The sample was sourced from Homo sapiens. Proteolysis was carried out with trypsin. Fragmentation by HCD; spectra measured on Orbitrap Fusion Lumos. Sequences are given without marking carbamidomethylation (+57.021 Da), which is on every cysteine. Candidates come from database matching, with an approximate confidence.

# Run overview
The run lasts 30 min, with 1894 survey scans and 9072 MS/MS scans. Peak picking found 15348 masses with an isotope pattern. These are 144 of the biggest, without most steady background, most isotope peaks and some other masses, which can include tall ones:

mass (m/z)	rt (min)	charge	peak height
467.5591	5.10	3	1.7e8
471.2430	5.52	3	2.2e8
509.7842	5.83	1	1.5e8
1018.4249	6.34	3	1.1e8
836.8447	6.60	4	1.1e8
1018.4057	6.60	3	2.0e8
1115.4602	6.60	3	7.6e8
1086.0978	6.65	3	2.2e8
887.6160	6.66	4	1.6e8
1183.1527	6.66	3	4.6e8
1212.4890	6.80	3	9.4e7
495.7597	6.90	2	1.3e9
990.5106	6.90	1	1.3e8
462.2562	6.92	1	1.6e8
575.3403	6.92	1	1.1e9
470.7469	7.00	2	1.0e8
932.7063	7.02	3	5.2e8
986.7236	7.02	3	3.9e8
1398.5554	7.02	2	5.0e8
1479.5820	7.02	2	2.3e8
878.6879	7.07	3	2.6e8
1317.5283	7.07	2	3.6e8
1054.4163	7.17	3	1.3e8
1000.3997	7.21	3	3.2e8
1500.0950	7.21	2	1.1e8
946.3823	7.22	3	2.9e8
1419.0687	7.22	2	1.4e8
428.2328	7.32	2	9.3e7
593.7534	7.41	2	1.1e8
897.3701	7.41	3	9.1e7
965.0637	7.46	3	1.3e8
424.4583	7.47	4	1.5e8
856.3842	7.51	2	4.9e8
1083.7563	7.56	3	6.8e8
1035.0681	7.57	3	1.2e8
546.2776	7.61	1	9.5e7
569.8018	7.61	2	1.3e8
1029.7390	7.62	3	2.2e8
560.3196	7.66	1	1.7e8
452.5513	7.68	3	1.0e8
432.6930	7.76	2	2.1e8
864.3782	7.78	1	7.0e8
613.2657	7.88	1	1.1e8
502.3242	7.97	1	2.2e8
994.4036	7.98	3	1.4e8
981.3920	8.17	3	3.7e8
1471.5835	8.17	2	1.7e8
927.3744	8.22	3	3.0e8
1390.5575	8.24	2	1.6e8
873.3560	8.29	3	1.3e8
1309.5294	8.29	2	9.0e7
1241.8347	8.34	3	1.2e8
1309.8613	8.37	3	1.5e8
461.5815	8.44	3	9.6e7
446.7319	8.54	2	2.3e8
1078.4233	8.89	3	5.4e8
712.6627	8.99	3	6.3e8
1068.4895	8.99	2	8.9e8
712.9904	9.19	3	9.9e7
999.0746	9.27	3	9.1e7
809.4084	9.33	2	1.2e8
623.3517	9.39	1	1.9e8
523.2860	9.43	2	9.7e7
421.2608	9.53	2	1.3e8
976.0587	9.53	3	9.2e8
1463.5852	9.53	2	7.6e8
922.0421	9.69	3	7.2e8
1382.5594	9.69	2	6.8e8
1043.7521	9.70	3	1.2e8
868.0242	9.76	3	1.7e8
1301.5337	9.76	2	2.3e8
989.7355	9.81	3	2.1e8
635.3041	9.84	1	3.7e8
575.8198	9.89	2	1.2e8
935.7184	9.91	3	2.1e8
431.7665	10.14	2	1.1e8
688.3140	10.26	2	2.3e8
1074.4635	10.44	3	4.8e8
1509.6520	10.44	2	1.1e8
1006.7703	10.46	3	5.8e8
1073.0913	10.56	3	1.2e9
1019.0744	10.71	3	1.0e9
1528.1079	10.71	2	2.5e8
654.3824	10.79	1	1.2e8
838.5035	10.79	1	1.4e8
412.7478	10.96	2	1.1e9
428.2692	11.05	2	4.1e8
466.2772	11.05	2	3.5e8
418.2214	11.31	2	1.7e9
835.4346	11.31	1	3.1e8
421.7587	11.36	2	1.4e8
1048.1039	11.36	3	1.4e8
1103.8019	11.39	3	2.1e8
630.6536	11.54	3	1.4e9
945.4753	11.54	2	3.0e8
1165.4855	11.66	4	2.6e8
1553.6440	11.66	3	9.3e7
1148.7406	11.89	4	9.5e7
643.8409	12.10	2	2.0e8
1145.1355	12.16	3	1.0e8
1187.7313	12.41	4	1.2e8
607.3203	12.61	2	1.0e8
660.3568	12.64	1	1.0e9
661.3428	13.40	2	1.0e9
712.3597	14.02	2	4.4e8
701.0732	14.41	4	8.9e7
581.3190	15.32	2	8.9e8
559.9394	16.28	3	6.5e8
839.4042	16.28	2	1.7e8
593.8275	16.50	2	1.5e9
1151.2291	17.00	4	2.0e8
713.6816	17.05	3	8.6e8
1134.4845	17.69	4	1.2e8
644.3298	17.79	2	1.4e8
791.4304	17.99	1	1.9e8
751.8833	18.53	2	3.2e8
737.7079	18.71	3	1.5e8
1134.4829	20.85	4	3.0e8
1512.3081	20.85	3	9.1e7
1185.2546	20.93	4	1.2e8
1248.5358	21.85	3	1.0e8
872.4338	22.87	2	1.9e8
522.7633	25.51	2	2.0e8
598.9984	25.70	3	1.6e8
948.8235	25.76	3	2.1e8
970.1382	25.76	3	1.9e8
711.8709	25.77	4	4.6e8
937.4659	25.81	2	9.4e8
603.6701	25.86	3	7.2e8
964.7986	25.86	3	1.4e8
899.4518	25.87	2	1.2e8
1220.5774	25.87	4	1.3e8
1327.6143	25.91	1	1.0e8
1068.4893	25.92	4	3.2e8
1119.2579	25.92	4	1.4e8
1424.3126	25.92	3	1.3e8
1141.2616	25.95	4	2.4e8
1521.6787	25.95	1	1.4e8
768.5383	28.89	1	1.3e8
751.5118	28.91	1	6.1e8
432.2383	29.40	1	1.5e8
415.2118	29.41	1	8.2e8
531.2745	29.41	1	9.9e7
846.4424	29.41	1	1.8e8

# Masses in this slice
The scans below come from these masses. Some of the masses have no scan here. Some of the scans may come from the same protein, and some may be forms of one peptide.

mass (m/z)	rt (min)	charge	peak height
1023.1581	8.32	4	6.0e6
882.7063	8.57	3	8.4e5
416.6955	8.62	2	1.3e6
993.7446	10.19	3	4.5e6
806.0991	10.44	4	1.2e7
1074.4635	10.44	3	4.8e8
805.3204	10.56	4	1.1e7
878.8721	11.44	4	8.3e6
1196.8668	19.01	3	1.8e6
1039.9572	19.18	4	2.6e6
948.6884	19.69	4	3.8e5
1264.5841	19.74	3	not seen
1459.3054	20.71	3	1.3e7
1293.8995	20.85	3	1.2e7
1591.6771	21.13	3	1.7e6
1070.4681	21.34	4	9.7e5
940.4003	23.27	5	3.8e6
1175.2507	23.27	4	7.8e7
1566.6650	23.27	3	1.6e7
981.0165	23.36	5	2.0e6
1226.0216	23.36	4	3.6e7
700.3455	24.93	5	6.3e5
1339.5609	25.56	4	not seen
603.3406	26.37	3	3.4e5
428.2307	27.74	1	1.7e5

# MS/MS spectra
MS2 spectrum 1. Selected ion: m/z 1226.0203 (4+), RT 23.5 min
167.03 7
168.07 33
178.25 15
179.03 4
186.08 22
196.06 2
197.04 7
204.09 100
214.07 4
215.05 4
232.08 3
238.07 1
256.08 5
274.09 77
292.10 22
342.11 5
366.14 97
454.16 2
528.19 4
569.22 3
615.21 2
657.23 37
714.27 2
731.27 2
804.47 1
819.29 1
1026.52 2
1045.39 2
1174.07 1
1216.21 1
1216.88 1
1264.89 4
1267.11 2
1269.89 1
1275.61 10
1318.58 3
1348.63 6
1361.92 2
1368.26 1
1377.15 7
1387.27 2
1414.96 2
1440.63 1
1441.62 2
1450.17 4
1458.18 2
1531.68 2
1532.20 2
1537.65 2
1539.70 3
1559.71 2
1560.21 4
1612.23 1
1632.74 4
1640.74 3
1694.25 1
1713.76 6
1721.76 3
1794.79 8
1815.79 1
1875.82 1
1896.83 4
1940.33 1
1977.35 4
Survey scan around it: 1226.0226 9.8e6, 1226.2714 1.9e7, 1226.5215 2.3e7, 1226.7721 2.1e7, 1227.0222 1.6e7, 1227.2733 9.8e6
Annotation: 168.07: ox HexNAc-2H2O; 186.08: ox HexNAc-H2O; 204.09: ox HexNAc; 274.09: ox NeuAc-H2O; 292.10: ox NeuAc; 342.11: y2; 366.14: ox HexHexNAc; 528.19: ox Hex2HexNAc; 615.21: y5; 657.23: ox HexHexNAcNeuAc; 714.27: y6; 804.47: b8; 1045.39: y9; 1174.07: Y0^2+; 1275.61: Y1^2+; 1348.63: Y1+Fuc^2+; 1377.15: Y2^2+; 1450.17: Y2+Fuc^2+; 1458.18: Y3^2+
Sequence: LAGKPTHVN(HexNAc5Hex5Fuc1NeuAc2)VSVVMAEVDGTCY 0.90
Protein: Isoform 1 of Immunoglobulin heavy constant alpha 1 (IGHA1, P01876-1)

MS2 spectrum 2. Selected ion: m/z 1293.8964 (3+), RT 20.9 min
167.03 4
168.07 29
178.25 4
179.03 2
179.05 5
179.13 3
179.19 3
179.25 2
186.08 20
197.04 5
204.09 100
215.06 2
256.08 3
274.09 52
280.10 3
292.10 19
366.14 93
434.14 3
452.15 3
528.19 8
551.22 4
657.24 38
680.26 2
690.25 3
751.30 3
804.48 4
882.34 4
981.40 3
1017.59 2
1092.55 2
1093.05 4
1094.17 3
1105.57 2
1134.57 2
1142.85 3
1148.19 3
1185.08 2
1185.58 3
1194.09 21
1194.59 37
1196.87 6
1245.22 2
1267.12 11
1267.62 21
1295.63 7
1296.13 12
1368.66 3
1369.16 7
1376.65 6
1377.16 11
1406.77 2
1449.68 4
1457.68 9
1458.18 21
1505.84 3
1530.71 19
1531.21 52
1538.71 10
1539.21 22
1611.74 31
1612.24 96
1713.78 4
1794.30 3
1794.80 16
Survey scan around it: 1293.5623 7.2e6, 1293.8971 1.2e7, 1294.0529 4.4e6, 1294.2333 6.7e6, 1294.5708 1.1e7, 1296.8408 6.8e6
Annotation: none
Sequence: none found

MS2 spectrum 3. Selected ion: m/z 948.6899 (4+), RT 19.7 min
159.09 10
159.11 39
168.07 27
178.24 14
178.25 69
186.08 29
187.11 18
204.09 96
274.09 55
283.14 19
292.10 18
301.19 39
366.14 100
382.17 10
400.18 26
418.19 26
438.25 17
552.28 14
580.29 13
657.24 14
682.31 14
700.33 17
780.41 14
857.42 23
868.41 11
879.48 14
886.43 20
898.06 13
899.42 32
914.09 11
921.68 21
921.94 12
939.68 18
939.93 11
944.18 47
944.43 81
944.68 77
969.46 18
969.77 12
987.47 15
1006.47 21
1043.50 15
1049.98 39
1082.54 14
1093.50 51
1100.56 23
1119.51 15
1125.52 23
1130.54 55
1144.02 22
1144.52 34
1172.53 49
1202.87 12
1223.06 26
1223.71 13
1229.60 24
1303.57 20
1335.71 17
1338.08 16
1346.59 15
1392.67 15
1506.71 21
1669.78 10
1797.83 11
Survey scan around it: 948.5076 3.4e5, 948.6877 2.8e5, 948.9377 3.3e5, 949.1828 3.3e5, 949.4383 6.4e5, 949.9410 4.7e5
Annotation: none
Sequence: not identified

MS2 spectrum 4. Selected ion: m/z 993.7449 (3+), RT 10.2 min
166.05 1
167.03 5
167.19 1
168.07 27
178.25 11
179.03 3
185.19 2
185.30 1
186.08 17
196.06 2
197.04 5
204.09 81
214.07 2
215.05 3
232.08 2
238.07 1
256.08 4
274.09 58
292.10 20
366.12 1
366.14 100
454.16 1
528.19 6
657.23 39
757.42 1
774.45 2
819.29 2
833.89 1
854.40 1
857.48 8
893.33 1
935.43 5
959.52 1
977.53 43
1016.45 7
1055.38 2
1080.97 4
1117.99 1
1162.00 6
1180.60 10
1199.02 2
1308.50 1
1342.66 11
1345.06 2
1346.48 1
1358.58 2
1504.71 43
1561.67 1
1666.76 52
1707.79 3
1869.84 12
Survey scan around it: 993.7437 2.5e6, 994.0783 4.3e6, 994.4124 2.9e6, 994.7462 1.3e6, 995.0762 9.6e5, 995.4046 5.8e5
Annotation: none
Sequence: no peptide assigned

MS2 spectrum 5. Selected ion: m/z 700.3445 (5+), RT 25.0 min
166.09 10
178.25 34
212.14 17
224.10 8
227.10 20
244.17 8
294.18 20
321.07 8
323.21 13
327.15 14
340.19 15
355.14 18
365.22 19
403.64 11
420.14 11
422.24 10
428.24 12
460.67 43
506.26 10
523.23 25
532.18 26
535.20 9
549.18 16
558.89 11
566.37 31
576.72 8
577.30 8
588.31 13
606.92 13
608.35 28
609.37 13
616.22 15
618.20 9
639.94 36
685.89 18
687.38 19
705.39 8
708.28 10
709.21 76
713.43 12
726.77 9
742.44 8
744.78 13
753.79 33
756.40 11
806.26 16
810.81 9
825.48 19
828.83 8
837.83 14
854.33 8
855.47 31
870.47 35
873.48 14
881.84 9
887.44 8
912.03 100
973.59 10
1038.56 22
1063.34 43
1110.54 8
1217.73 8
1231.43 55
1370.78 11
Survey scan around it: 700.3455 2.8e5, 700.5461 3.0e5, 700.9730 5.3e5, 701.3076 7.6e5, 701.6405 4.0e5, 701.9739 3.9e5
Annotation: 321.07: b2; 420.14: b3; 549.18: b4; 709.21: b5; 806.26: b6; 1063.34: b8; 1231.43: b10
Sequence: CCVECPPCPAPPVAGPSVFLFPPKPKDTLM(ox)I 0.35; alternatively something else 0.65
Protein: Immunoglobulin heavy constant gamma 2 (IGHG2, P01859), if the peptide is right

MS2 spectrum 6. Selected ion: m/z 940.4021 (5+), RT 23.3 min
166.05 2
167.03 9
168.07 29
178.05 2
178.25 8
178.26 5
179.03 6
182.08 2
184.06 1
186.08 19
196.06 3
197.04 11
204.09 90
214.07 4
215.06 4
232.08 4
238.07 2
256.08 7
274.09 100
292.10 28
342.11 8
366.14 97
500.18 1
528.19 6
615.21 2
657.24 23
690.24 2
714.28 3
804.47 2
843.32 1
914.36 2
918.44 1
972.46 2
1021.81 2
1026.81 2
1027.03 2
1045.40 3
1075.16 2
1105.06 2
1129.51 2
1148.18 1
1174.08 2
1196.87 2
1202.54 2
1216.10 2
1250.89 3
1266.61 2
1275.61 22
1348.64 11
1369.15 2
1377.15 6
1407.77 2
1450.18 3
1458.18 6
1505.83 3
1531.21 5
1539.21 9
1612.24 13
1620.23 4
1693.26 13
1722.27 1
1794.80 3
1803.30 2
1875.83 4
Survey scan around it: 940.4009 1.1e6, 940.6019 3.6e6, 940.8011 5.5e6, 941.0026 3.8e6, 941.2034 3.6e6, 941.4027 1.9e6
Annotation: 168.07: ox HexNAc-2H2O; 182.08: y1; 186.08: ox HexNAc-H2O; 204.09: ox HexNAc; 274.09: ox NeuAc-H2O; 292.10: ox NeuAc; 342.11: y2; 366.14: ox HexHexNAc; 500.18: y4; 528.19: ox Hex2HexNAc; 615.21: y5; 657.24: ox HexHexNAcNeuAc; 714.28: y6; 804.47: b8; 843.32: y7; 914.36: y8; 918.44: Y2^3+; 972.46: Y3^3+; 1045.40: y9; 1174.08: Y0^2+; 1275.61: Y1^2+; 1348.64: Y1+Fuc^2+; 1377.15: Y2^2+; 1450.18: Y2+Fuc^2+; 1458.18: Y3^2+; 1539.21: Y4^2+; 1620.23: Y5^2+
Sequence: LAGKPTHVN(HexNAc4Hex5Fuc1NeuAc2)VSVVMAEVDGTCY 0.90
Protein: Isoform 1 of Immunoglobulin heavy constant alpha 1 (IGHA1, P01876-1)

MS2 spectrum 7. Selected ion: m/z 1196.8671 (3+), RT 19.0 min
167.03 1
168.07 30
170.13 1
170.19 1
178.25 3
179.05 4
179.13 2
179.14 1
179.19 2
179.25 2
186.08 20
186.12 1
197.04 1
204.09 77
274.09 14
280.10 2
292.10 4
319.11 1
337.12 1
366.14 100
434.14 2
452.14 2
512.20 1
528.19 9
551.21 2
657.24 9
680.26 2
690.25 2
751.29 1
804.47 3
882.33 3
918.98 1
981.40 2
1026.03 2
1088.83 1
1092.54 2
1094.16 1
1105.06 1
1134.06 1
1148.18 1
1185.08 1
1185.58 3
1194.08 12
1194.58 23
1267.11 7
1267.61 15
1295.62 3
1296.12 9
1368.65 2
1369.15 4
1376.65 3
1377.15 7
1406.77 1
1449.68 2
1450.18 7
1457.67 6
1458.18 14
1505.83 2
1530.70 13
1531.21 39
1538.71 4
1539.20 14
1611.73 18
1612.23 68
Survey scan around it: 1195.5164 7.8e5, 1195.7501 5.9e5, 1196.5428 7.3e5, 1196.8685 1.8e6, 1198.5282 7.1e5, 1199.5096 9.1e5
Annotation: none
Sequence: unassigned

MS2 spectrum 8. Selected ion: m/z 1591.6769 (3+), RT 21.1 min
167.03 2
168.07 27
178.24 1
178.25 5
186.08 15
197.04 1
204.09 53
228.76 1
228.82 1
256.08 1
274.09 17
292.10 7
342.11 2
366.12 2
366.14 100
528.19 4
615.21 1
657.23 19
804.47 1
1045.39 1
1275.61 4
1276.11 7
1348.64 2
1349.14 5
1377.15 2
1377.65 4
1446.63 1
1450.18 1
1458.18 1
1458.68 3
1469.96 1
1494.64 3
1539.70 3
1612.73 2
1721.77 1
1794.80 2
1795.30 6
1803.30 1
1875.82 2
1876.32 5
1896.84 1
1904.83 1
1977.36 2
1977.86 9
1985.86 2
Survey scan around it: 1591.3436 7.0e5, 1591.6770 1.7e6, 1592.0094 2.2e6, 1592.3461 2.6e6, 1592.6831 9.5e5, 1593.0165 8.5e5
Annotation: none
Sequence: not identified

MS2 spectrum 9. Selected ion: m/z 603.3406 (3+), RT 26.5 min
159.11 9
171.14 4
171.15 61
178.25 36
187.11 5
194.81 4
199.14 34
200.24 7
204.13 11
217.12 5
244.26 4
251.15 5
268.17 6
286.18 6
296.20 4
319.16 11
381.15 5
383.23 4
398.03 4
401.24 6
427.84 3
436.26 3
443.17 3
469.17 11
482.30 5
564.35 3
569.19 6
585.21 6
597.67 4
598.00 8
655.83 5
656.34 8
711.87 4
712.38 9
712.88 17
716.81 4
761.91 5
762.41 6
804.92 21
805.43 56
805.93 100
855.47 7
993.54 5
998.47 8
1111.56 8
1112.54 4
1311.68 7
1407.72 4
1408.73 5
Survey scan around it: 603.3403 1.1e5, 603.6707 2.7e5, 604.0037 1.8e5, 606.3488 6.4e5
Annotation: none
Sequence: unidentified

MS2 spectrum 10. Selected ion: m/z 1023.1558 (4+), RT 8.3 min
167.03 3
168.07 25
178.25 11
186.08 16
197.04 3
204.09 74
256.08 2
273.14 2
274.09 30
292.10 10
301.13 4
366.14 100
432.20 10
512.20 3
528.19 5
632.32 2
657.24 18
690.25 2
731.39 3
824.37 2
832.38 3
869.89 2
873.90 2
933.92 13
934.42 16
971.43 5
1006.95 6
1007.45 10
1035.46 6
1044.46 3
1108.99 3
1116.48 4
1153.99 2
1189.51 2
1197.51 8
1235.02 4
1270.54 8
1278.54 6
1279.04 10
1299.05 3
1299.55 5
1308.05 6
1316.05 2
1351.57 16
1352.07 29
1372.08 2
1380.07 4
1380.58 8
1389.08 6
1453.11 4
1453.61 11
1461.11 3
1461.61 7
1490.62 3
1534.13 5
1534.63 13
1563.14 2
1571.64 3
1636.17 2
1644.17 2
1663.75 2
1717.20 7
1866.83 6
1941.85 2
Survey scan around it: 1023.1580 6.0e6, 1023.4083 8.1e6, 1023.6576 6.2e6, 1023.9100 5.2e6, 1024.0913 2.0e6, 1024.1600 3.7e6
Annotation: 168.07: ox HexNAc-2H2O; 186.08: ox HexNAc-H2O; 204.09: ox HexNAc; 273.14: a2; 274.09: ox NeuAc-H2O; 292.10: ox NeuAc; 301.13: b2; 366.14: ox HexHexNAc; 432.20: y3; 512.20: ox HexHexNAcFuc; 528.19: ox Hex2HexNAc; 632.32: y5; 657.24: ox HexHexNAcNeuAc; 731.39: y6; 832.38: Y0^2+; 933.92: Y1^2+; 934.42: Y1^2+ 13C; 1006.95: Y1+Fuc^2+; 1007.45: Y1+Fuc^2+ 13C; 1035.46: Y2^2+; 1044.46: y9-17; 1116.48: Y3^2+; 1197.51: Y4^2+; 1278.54: Y5^2+; 1279.04: Y5^2+ 13C; 1663.75: Y0; 1866.83: Y1
Sequence: HYTN(HexNAc5Hex6Fuc1NeuAc1)SSQDVTVPCR with an M+1 precursor 0.90
Protein: Immunoglobulin alpha-2 heavy chain (P0DOX2) (or a close relative)

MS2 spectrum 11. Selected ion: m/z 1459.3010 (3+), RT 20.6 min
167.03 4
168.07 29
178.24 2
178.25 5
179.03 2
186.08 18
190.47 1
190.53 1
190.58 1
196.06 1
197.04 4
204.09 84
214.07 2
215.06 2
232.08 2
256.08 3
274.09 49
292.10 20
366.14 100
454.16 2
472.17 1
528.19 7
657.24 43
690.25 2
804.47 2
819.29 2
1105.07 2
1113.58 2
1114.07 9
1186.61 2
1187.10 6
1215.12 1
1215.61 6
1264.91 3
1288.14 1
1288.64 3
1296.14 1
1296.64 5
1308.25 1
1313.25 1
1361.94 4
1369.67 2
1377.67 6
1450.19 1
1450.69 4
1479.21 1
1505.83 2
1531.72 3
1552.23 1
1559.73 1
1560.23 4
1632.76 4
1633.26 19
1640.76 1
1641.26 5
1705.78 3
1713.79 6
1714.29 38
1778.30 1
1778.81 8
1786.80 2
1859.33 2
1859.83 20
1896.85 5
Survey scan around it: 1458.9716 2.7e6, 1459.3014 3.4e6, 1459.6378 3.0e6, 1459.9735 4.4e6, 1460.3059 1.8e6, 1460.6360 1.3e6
Annotation: none
Sequence: no reliable match

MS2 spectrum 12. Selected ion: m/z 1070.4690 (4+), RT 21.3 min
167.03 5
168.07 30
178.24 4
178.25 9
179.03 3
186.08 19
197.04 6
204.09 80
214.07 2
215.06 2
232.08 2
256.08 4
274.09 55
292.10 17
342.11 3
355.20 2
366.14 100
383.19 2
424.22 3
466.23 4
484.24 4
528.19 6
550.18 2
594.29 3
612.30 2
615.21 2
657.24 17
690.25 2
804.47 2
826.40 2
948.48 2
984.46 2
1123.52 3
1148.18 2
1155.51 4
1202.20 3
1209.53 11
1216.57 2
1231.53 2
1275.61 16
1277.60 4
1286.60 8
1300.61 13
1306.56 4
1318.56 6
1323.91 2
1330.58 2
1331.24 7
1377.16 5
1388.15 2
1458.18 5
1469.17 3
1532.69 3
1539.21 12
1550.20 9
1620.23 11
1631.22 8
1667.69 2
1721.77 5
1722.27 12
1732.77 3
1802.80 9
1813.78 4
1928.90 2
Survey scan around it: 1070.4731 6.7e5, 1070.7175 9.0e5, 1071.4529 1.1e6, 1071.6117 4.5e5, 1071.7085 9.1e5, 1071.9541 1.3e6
Annotation: none
Sequence: unidentified

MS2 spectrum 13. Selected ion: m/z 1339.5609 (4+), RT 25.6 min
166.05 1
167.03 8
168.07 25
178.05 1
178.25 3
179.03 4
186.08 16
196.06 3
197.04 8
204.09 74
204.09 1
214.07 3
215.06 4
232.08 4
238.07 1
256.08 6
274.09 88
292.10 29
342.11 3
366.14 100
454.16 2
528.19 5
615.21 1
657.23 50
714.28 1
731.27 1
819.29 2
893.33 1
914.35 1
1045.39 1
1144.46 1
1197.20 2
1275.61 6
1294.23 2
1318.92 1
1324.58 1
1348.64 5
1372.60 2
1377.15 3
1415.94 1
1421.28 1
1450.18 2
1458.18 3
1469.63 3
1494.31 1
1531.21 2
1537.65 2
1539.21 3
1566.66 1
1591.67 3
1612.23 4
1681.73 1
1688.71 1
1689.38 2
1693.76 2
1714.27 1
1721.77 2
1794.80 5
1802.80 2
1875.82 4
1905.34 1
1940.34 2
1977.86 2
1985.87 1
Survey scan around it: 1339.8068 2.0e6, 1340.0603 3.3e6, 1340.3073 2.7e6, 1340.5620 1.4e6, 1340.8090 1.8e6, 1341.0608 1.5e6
Annotation: 168.07: ox HexNAc-2H2O; 186.08: ox HexNAc-H2O; 204.09: ox HexNAc; 274.09: ox NeuAc-H2O; 292.10: ox NeuAc; 342.11: y2; 366.14: ox HexHexNAc; 528.19: ox Hex2HexNAc; 615.21: y5; 657.23: ox HexHexNAcNeuAc; 714.28: y6; 914.35: y8; 1045.39: y9; 1144.46: y10; 1275.61: Y1^2+; 1348.64: Y1+Fuc^2+; 1377.15: Y2^2+; 1450.18: Y2+Fuc^2+; 1458.18: Y3^2+; 1539.21: Y4^2+
Sequence: LAGKPTHVN(HexNAc5Hex6Fuc1NeuAc3)VSVVMAEVDGTCY with an M+1 precursor 0.90
Protein: Isoform 1 of Immunoglobulin heavy constant alpha 1 (IGHA1, P01876-1)

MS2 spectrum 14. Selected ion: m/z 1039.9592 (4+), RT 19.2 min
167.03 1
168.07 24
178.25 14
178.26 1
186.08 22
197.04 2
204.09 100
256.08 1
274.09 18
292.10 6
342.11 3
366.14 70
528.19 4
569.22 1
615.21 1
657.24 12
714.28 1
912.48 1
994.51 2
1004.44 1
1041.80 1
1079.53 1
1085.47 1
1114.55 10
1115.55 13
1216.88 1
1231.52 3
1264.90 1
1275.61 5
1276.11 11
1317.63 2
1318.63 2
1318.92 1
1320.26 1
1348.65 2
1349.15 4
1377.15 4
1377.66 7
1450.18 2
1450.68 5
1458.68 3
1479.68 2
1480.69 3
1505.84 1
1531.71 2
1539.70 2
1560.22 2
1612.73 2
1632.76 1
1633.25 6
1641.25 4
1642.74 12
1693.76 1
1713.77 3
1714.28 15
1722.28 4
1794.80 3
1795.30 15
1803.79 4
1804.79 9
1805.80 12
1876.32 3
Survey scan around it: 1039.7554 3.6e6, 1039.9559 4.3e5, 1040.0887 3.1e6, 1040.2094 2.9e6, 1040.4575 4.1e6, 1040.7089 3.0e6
Annotation: none
Sequence: none found

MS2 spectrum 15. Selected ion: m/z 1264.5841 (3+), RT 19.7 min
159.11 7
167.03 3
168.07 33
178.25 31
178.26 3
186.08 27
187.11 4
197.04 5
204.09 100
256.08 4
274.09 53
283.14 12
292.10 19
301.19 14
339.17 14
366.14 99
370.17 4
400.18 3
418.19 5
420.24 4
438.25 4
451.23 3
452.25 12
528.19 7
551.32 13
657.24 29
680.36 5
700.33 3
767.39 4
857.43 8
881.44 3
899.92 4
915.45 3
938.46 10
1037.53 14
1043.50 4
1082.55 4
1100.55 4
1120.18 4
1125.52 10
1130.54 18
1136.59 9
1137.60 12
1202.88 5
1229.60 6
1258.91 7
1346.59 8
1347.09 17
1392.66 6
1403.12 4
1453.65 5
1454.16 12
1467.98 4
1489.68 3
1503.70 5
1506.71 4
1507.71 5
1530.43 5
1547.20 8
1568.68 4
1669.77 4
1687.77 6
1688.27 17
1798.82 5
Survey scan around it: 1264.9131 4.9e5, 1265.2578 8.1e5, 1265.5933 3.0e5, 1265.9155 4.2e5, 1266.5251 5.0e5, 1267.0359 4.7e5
Annotation: none
Sequence: unassigned

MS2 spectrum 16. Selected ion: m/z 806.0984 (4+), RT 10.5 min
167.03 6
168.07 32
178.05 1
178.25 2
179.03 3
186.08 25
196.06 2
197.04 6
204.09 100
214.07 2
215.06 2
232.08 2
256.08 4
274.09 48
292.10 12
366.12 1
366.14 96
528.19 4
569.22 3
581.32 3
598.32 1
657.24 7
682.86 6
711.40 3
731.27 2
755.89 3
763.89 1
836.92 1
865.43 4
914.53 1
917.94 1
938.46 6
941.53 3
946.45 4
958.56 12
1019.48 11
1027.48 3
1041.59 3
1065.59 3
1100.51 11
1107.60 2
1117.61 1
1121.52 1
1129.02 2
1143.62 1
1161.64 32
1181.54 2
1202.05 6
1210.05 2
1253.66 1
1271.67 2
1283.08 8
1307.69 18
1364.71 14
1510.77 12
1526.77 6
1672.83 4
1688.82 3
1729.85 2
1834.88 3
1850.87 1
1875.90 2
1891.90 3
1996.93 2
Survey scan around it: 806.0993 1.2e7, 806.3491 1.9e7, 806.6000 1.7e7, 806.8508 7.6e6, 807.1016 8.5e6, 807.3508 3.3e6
Annotation: 168.07: ox HexNAc-2H2O; 186.08: ox HexNAc-H2O; 204.09: ox HexNAc; 274.09: ox NeuAc-H2O; 292.10: ox NeuAc; 366.14: ox HexHexNAc; 528.19: ox Hex2HexNAc; 581.32: Y1^2+; 598.32: b6; 657.24: ox HexHexNAcNeuAc; 682.86: Y2^2+; 711.40: b7; 755.89: Y2+Fuc^2+; 763.89: Y3^2+; 958.56: Y0; 1161.64: Y1; 1307.69: Y1+Fuc; 1364.71: Y2; 1510.77: Y2+Fuc; 1526.77: Y3; 1688.82: Y4; 1850.87: Y5
Sequence: TPLTAN(HexNAc5Hex5Fuc1NeuAc1)ITK 0.90
Protein: Immunoglobulin alpha-2 heavy chain (P0DOX2) (or a close relative)

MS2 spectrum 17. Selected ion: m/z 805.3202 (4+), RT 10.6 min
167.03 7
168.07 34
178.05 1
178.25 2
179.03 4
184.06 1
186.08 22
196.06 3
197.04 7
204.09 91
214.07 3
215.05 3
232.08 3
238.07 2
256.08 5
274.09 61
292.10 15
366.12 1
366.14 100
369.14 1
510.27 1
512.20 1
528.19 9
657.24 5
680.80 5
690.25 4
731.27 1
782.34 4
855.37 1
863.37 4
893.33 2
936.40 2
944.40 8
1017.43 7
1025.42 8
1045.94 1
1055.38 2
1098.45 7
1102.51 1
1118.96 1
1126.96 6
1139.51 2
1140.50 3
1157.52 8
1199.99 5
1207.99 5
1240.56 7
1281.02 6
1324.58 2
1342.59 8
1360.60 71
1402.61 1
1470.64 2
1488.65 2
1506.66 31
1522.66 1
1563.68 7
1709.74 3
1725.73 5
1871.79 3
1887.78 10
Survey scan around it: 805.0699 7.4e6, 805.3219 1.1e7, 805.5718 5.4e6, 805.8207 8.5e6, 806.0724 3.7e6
Annotation: none
Sequence: no peptide assigned

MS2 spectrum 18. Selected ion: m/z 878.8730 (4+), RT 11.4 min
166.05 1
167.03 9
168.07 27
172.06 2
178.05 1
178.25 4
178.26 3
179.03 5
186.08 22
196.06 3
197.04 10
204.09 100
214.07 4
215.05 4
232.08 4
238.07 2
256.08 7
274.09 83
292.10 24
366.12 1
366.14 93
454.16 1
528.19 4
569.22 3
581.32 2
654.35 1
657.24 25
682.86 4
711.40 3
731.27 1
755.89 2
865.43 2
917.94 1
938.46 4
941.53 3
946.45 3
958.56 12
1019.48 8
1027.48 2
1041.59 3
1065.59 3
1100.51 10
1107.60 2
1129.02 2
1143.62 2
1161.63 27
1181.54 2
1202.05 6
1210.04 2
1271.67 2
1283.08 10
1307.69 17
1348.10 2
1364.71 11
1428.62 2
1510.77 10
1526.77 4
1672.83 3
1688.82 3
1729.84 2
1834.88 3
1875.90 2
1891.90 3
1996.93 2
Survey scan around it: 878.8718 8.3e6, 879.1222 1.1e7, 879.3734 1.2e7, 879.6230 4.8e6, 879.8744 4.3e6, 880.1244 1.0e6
Annotation: none
Sequence: none found

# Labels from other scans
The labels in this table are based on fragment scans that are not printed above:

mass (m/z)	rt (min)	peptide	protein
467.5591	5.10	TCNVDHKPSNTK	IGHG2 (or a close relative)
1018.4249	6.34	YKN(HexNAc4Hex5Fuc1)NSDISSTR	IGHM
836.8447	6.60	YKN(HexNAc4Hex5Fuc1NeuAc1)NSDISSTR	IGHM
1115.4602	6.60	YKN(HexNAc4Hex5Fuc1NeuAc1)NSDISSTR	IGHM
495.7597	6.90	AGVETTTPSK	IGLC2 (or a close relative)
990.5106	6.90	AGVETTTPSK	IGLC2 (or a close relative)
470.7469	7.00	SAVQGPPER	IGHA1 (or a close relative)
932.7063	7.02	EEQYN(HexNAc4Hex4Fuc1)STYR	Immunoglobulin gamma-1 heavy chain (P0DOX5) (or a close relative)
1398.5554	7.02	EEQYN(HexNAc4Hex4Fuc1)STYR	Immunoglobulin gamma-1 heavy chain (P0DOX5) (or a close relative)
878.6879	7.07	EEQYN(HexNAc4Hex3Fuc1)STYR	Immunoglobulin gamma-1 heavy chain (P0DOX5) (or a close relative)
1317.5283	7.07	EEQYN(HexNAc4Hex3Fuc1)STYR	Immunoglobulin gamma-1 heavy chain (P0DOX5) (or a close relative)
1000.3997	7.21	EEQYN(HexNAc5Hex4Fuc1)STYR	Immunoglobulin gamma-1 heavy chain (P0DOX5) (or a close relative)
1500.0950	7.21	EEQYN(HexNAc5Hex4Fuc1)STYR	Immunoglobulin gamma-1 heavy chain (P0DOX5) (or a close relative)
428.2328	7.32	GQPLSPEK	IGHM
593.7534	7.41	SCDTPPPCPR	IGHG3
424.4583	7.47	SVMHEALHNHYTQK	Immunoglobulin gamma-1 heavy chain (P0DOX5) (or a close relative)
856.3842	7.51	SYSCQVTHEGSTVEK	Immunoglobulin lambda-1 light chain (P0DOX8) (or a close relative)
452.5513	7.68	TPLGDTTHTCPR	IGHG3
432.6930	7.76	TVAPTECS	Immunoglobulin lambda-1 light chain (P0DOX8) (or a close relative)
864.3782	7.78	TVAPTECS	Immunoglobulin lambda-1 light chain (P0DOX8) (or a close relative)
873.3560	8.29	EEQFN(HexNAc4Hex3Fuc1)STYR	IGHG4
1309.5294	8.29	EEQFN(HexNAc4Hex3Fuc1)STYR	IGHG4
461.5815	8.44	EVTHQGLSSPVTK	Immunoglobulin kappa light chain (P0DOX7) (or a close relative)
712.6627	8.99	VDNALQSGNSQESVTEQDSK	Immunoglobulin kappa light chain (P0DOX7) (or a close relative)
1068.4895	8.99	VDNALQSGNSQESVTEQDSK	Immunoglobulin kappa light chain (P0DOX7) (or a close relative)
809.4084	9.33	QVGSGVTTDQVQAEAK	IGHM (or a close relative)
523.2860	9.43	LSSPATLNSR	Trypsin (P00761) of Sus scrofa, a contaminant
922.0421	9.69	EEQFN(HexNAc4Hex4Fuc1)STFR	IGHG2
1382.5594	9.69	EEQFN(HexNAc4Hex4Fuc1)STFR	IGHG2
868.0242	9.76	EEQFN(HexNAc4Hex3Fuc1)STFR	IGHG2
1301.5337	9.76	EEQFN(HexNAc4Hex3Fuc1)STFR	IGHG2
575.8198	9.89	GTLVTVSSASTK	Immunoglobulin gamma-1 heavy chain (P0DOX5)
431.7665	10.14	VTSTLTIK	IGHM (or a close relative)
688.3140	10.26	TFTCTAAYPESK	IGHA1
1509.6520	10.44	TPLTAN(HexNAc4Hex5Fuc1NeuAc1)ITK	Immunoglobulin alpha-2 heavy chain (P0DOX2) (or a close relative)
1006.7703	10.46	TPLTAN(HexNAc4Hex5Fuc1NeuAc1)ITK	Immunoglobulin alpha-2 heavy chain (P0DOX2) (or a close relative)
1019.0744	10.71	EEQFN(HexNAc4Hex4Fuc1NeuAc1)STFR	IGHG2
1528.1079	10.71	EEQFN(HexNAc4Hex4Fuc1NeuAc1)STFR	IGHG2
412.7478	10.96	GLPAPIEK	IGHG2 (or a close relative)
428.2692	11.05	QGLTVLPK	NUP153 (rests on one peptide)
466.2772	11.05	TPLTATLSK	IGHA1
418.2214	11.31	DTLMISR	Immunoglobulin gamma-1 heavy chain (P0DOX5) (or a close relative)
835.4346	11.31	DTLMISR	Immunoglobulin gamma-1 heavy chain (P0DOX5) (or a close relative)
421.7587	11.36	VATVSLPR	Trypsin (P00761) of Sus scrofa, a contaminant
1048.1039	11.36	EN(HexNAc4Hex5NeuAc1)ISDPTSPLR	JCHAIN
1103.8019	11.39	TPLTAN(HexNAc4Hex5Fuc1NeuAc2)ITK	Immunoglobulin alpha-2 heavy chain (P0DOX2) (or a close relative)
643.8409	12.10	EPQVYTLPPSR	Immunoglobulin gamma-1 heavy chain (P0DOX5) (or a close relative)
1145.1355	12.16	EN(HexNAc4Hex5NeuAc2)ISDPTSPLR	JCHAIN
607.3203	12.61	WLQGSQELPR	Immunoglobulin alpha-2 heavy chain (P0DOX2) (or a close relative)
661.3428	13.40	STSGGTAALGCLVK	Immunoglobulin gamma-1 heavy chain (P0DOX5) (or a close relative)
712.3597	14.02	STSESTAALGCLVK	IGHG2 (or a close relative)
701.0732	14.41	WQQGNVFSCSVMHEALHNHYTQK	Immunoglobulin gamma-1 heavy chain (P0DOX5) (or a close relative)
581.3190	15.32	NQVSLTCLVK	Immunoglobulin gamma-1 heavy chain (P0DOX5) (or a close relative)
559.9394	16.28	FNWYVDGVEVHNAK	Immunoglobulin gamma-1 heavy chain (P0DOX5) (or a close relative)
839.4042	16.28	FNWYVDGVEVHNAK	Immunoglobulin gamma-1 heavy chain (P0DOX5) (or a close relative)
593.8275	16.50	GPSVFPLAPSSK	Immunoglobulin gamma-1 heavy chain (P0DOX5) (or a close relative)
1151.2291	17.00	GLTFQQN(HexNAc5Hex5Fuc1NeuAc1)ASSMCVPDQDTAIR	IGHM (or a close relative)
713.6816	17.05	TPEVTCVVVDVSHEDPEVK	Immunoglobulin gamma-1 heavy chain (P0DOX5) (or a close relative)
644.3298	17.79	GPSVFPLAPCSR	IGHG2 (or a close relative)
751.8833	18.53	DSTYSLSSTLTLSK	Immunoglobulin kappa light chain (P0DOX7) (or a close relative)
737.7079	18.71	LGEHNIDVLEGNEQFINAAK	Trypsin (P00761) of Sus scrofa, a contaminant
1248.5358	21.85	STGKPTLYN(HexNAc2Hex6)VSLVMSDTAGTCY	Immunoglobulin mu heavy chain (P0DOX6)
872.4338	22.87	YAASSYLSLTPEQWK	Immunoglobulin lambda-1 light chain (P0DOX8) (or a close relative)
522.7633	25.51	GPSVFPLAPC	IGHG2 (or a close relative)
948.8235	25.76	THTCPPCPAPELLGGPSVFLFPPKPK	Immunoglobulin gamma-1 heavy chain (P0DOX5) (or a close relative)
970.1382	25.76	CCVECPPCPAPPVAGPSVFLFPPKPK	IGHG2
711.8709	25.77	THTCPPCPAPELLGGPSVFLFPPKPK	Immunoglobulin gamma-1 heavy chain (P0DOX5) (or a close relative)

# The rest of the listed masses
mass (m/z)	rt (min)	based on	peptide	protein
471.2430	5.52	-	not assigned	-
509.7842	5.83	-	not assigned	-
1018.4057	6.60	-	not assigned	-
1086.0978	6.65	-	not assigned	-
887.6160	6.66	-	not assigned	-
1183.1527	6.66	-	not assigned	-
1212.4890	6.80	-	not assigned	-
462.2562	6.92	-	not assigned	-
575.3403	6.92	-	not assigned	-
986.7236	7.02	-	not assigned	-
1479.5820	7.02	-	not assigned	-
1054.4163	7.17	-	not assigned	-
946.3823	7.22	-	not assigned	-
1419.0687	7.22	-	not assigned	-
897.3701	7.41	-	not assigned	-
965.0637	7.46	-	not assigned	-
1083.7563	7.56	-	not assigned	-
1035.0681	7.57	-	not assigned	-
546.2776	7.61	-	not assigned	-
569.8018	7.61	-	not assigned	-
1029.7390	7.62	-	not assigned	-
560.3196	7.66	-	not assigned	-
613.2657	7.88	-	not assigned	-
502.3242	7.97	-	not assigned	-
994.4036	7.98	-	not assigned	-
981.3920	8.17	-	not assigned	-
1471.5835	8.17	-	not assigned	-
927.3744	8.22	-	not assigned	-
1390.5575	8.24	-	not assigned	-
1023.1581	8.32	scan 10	HYTN(HexNAc5Hex6Fuc1NeuAc1)SSQDVTVPCR with an M+1 precursor	Immunoglobulin alpha-2 heavy chain (P0DOX2) (or a close relative)
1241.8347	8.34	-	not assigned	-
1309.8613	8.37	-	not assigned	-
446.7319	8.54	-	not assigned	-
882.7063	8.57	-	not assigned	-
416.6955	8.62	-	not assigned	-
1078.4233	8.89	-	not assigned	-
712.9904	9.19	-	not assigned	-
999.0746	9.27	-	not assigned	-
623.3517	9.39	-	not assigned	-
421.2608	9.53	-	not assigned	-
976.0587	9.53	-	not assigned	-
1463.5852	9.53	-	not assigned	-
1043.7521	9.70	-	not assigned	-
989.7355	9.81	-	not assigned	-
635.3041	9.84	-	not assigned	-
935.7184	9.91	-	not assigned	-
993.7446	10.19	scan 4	not assigned	-
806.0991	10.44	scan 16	TPLTAN(HexNAc5Hex5Fuc1NeuAc1)ITK	Immunoglobulin alpha-2 heavy chain (P0DOX2) (or a close relative)
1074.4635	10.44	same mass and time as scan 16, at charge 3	TPLTAN(HexNAc5Hex5Fuc1NeuAc1)ITK	Immunoglobulin alpha-2 heavy chain (P0DOX2) (or a close relative)
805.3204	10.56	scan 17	not assigned	-
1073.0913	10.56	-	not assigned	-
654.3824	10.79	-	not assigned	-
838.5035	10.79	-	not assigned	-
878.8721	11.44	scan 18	not assigned	-
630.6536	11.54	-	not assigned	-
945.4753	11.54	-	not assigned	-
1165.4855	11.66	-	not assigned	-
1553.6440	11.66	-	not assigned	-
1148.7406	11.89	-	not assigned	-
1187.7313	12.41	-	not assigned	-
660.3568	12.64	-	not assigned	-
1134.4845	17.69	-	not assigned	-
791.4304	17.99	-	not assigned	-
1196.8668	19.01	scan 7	not assigned	-
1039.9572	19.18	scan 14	not assigned	-
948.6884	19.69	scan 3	not assigned	-
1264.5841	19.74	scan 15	not assigned	-
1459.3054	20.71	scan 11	not assigned	-
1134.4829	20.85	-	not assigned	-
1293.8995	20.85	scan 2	not assigned	-
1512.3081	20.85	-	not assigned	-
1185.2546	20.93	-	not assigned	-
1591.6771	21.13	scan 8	not assigned	-
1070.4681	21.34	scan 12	not assigned	-
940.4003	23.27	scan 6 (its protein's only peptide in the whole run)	LAGKPTHVN(HexNAc4Hex5Fuc1NeuAc2)VSVVMAEVDGTCY	IGHA1 (rests on one peptide)
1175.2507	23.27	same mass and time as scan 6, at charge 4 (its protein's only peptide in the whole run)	LAGKPTHVN(HexNAc4Hex5Fuc1NeuAc2)VSVVMAEVDGTCY	IGHA1 (rests on one peptide)
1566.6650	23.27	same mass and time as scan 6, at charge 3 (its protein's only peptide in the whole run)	LAGKPTHVN(HexNAc4Hex5Fuc1NeuAc2)VSVVMAEVDGTCY	IGHA1 (rests on one peptide)
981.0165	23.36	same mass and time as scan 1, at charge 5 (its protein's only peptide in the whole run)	LAGKPTHVN(HexNAc5Hex5Fuc1NeuAc2)VSVVMAEVDGTCY	IGHA1 (rests on one peptide)
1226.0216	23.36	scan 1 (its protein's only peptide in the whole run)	LAGKPTHVN(HexNAc5Hex5Fuc1NeuAc2)VSVVMAEVDGTCY	IGHA1 (rests on one peptide)
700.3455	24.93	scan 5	CCVECPPCPAPPVAGPSVFLFPPKPKDTLM(ox)I (only a guess)	IGHG2, if the peptide is right
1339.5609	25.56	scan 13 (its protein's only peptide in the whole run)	LAGKPTHVN(HexNAc5Hex6Fuc1NeuAc3)VSVVMAEVDGTCY with an M+1 precursor	IGHA1 (rests on one peptide)
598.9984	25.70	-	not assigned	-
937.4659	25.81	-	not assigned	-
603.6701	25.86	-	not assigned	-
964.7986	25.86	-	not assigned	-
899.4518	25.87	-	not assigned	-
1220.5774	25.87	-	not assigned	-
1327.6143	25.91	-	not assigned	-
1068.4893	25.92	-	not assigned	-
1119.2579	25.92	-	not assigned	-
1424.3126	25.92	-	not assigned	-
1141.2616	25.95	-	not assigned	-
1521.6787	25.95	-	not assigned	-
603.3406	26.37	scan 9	not assigned	-
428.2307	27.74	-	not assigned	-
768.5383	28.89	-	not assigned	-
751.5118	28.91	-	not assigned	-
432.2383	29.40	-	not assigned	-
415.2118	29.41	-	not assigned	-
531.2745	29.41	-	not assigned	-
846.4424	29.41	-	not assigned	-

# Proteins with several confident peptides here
- Scans 10 and 16: 2 peptides of Immunoglobulin alpha-2 heavy chain (P0DOX2). These scans cover residues 204-217 and 315-323 of its 455 residues. Each could also come from a close relative.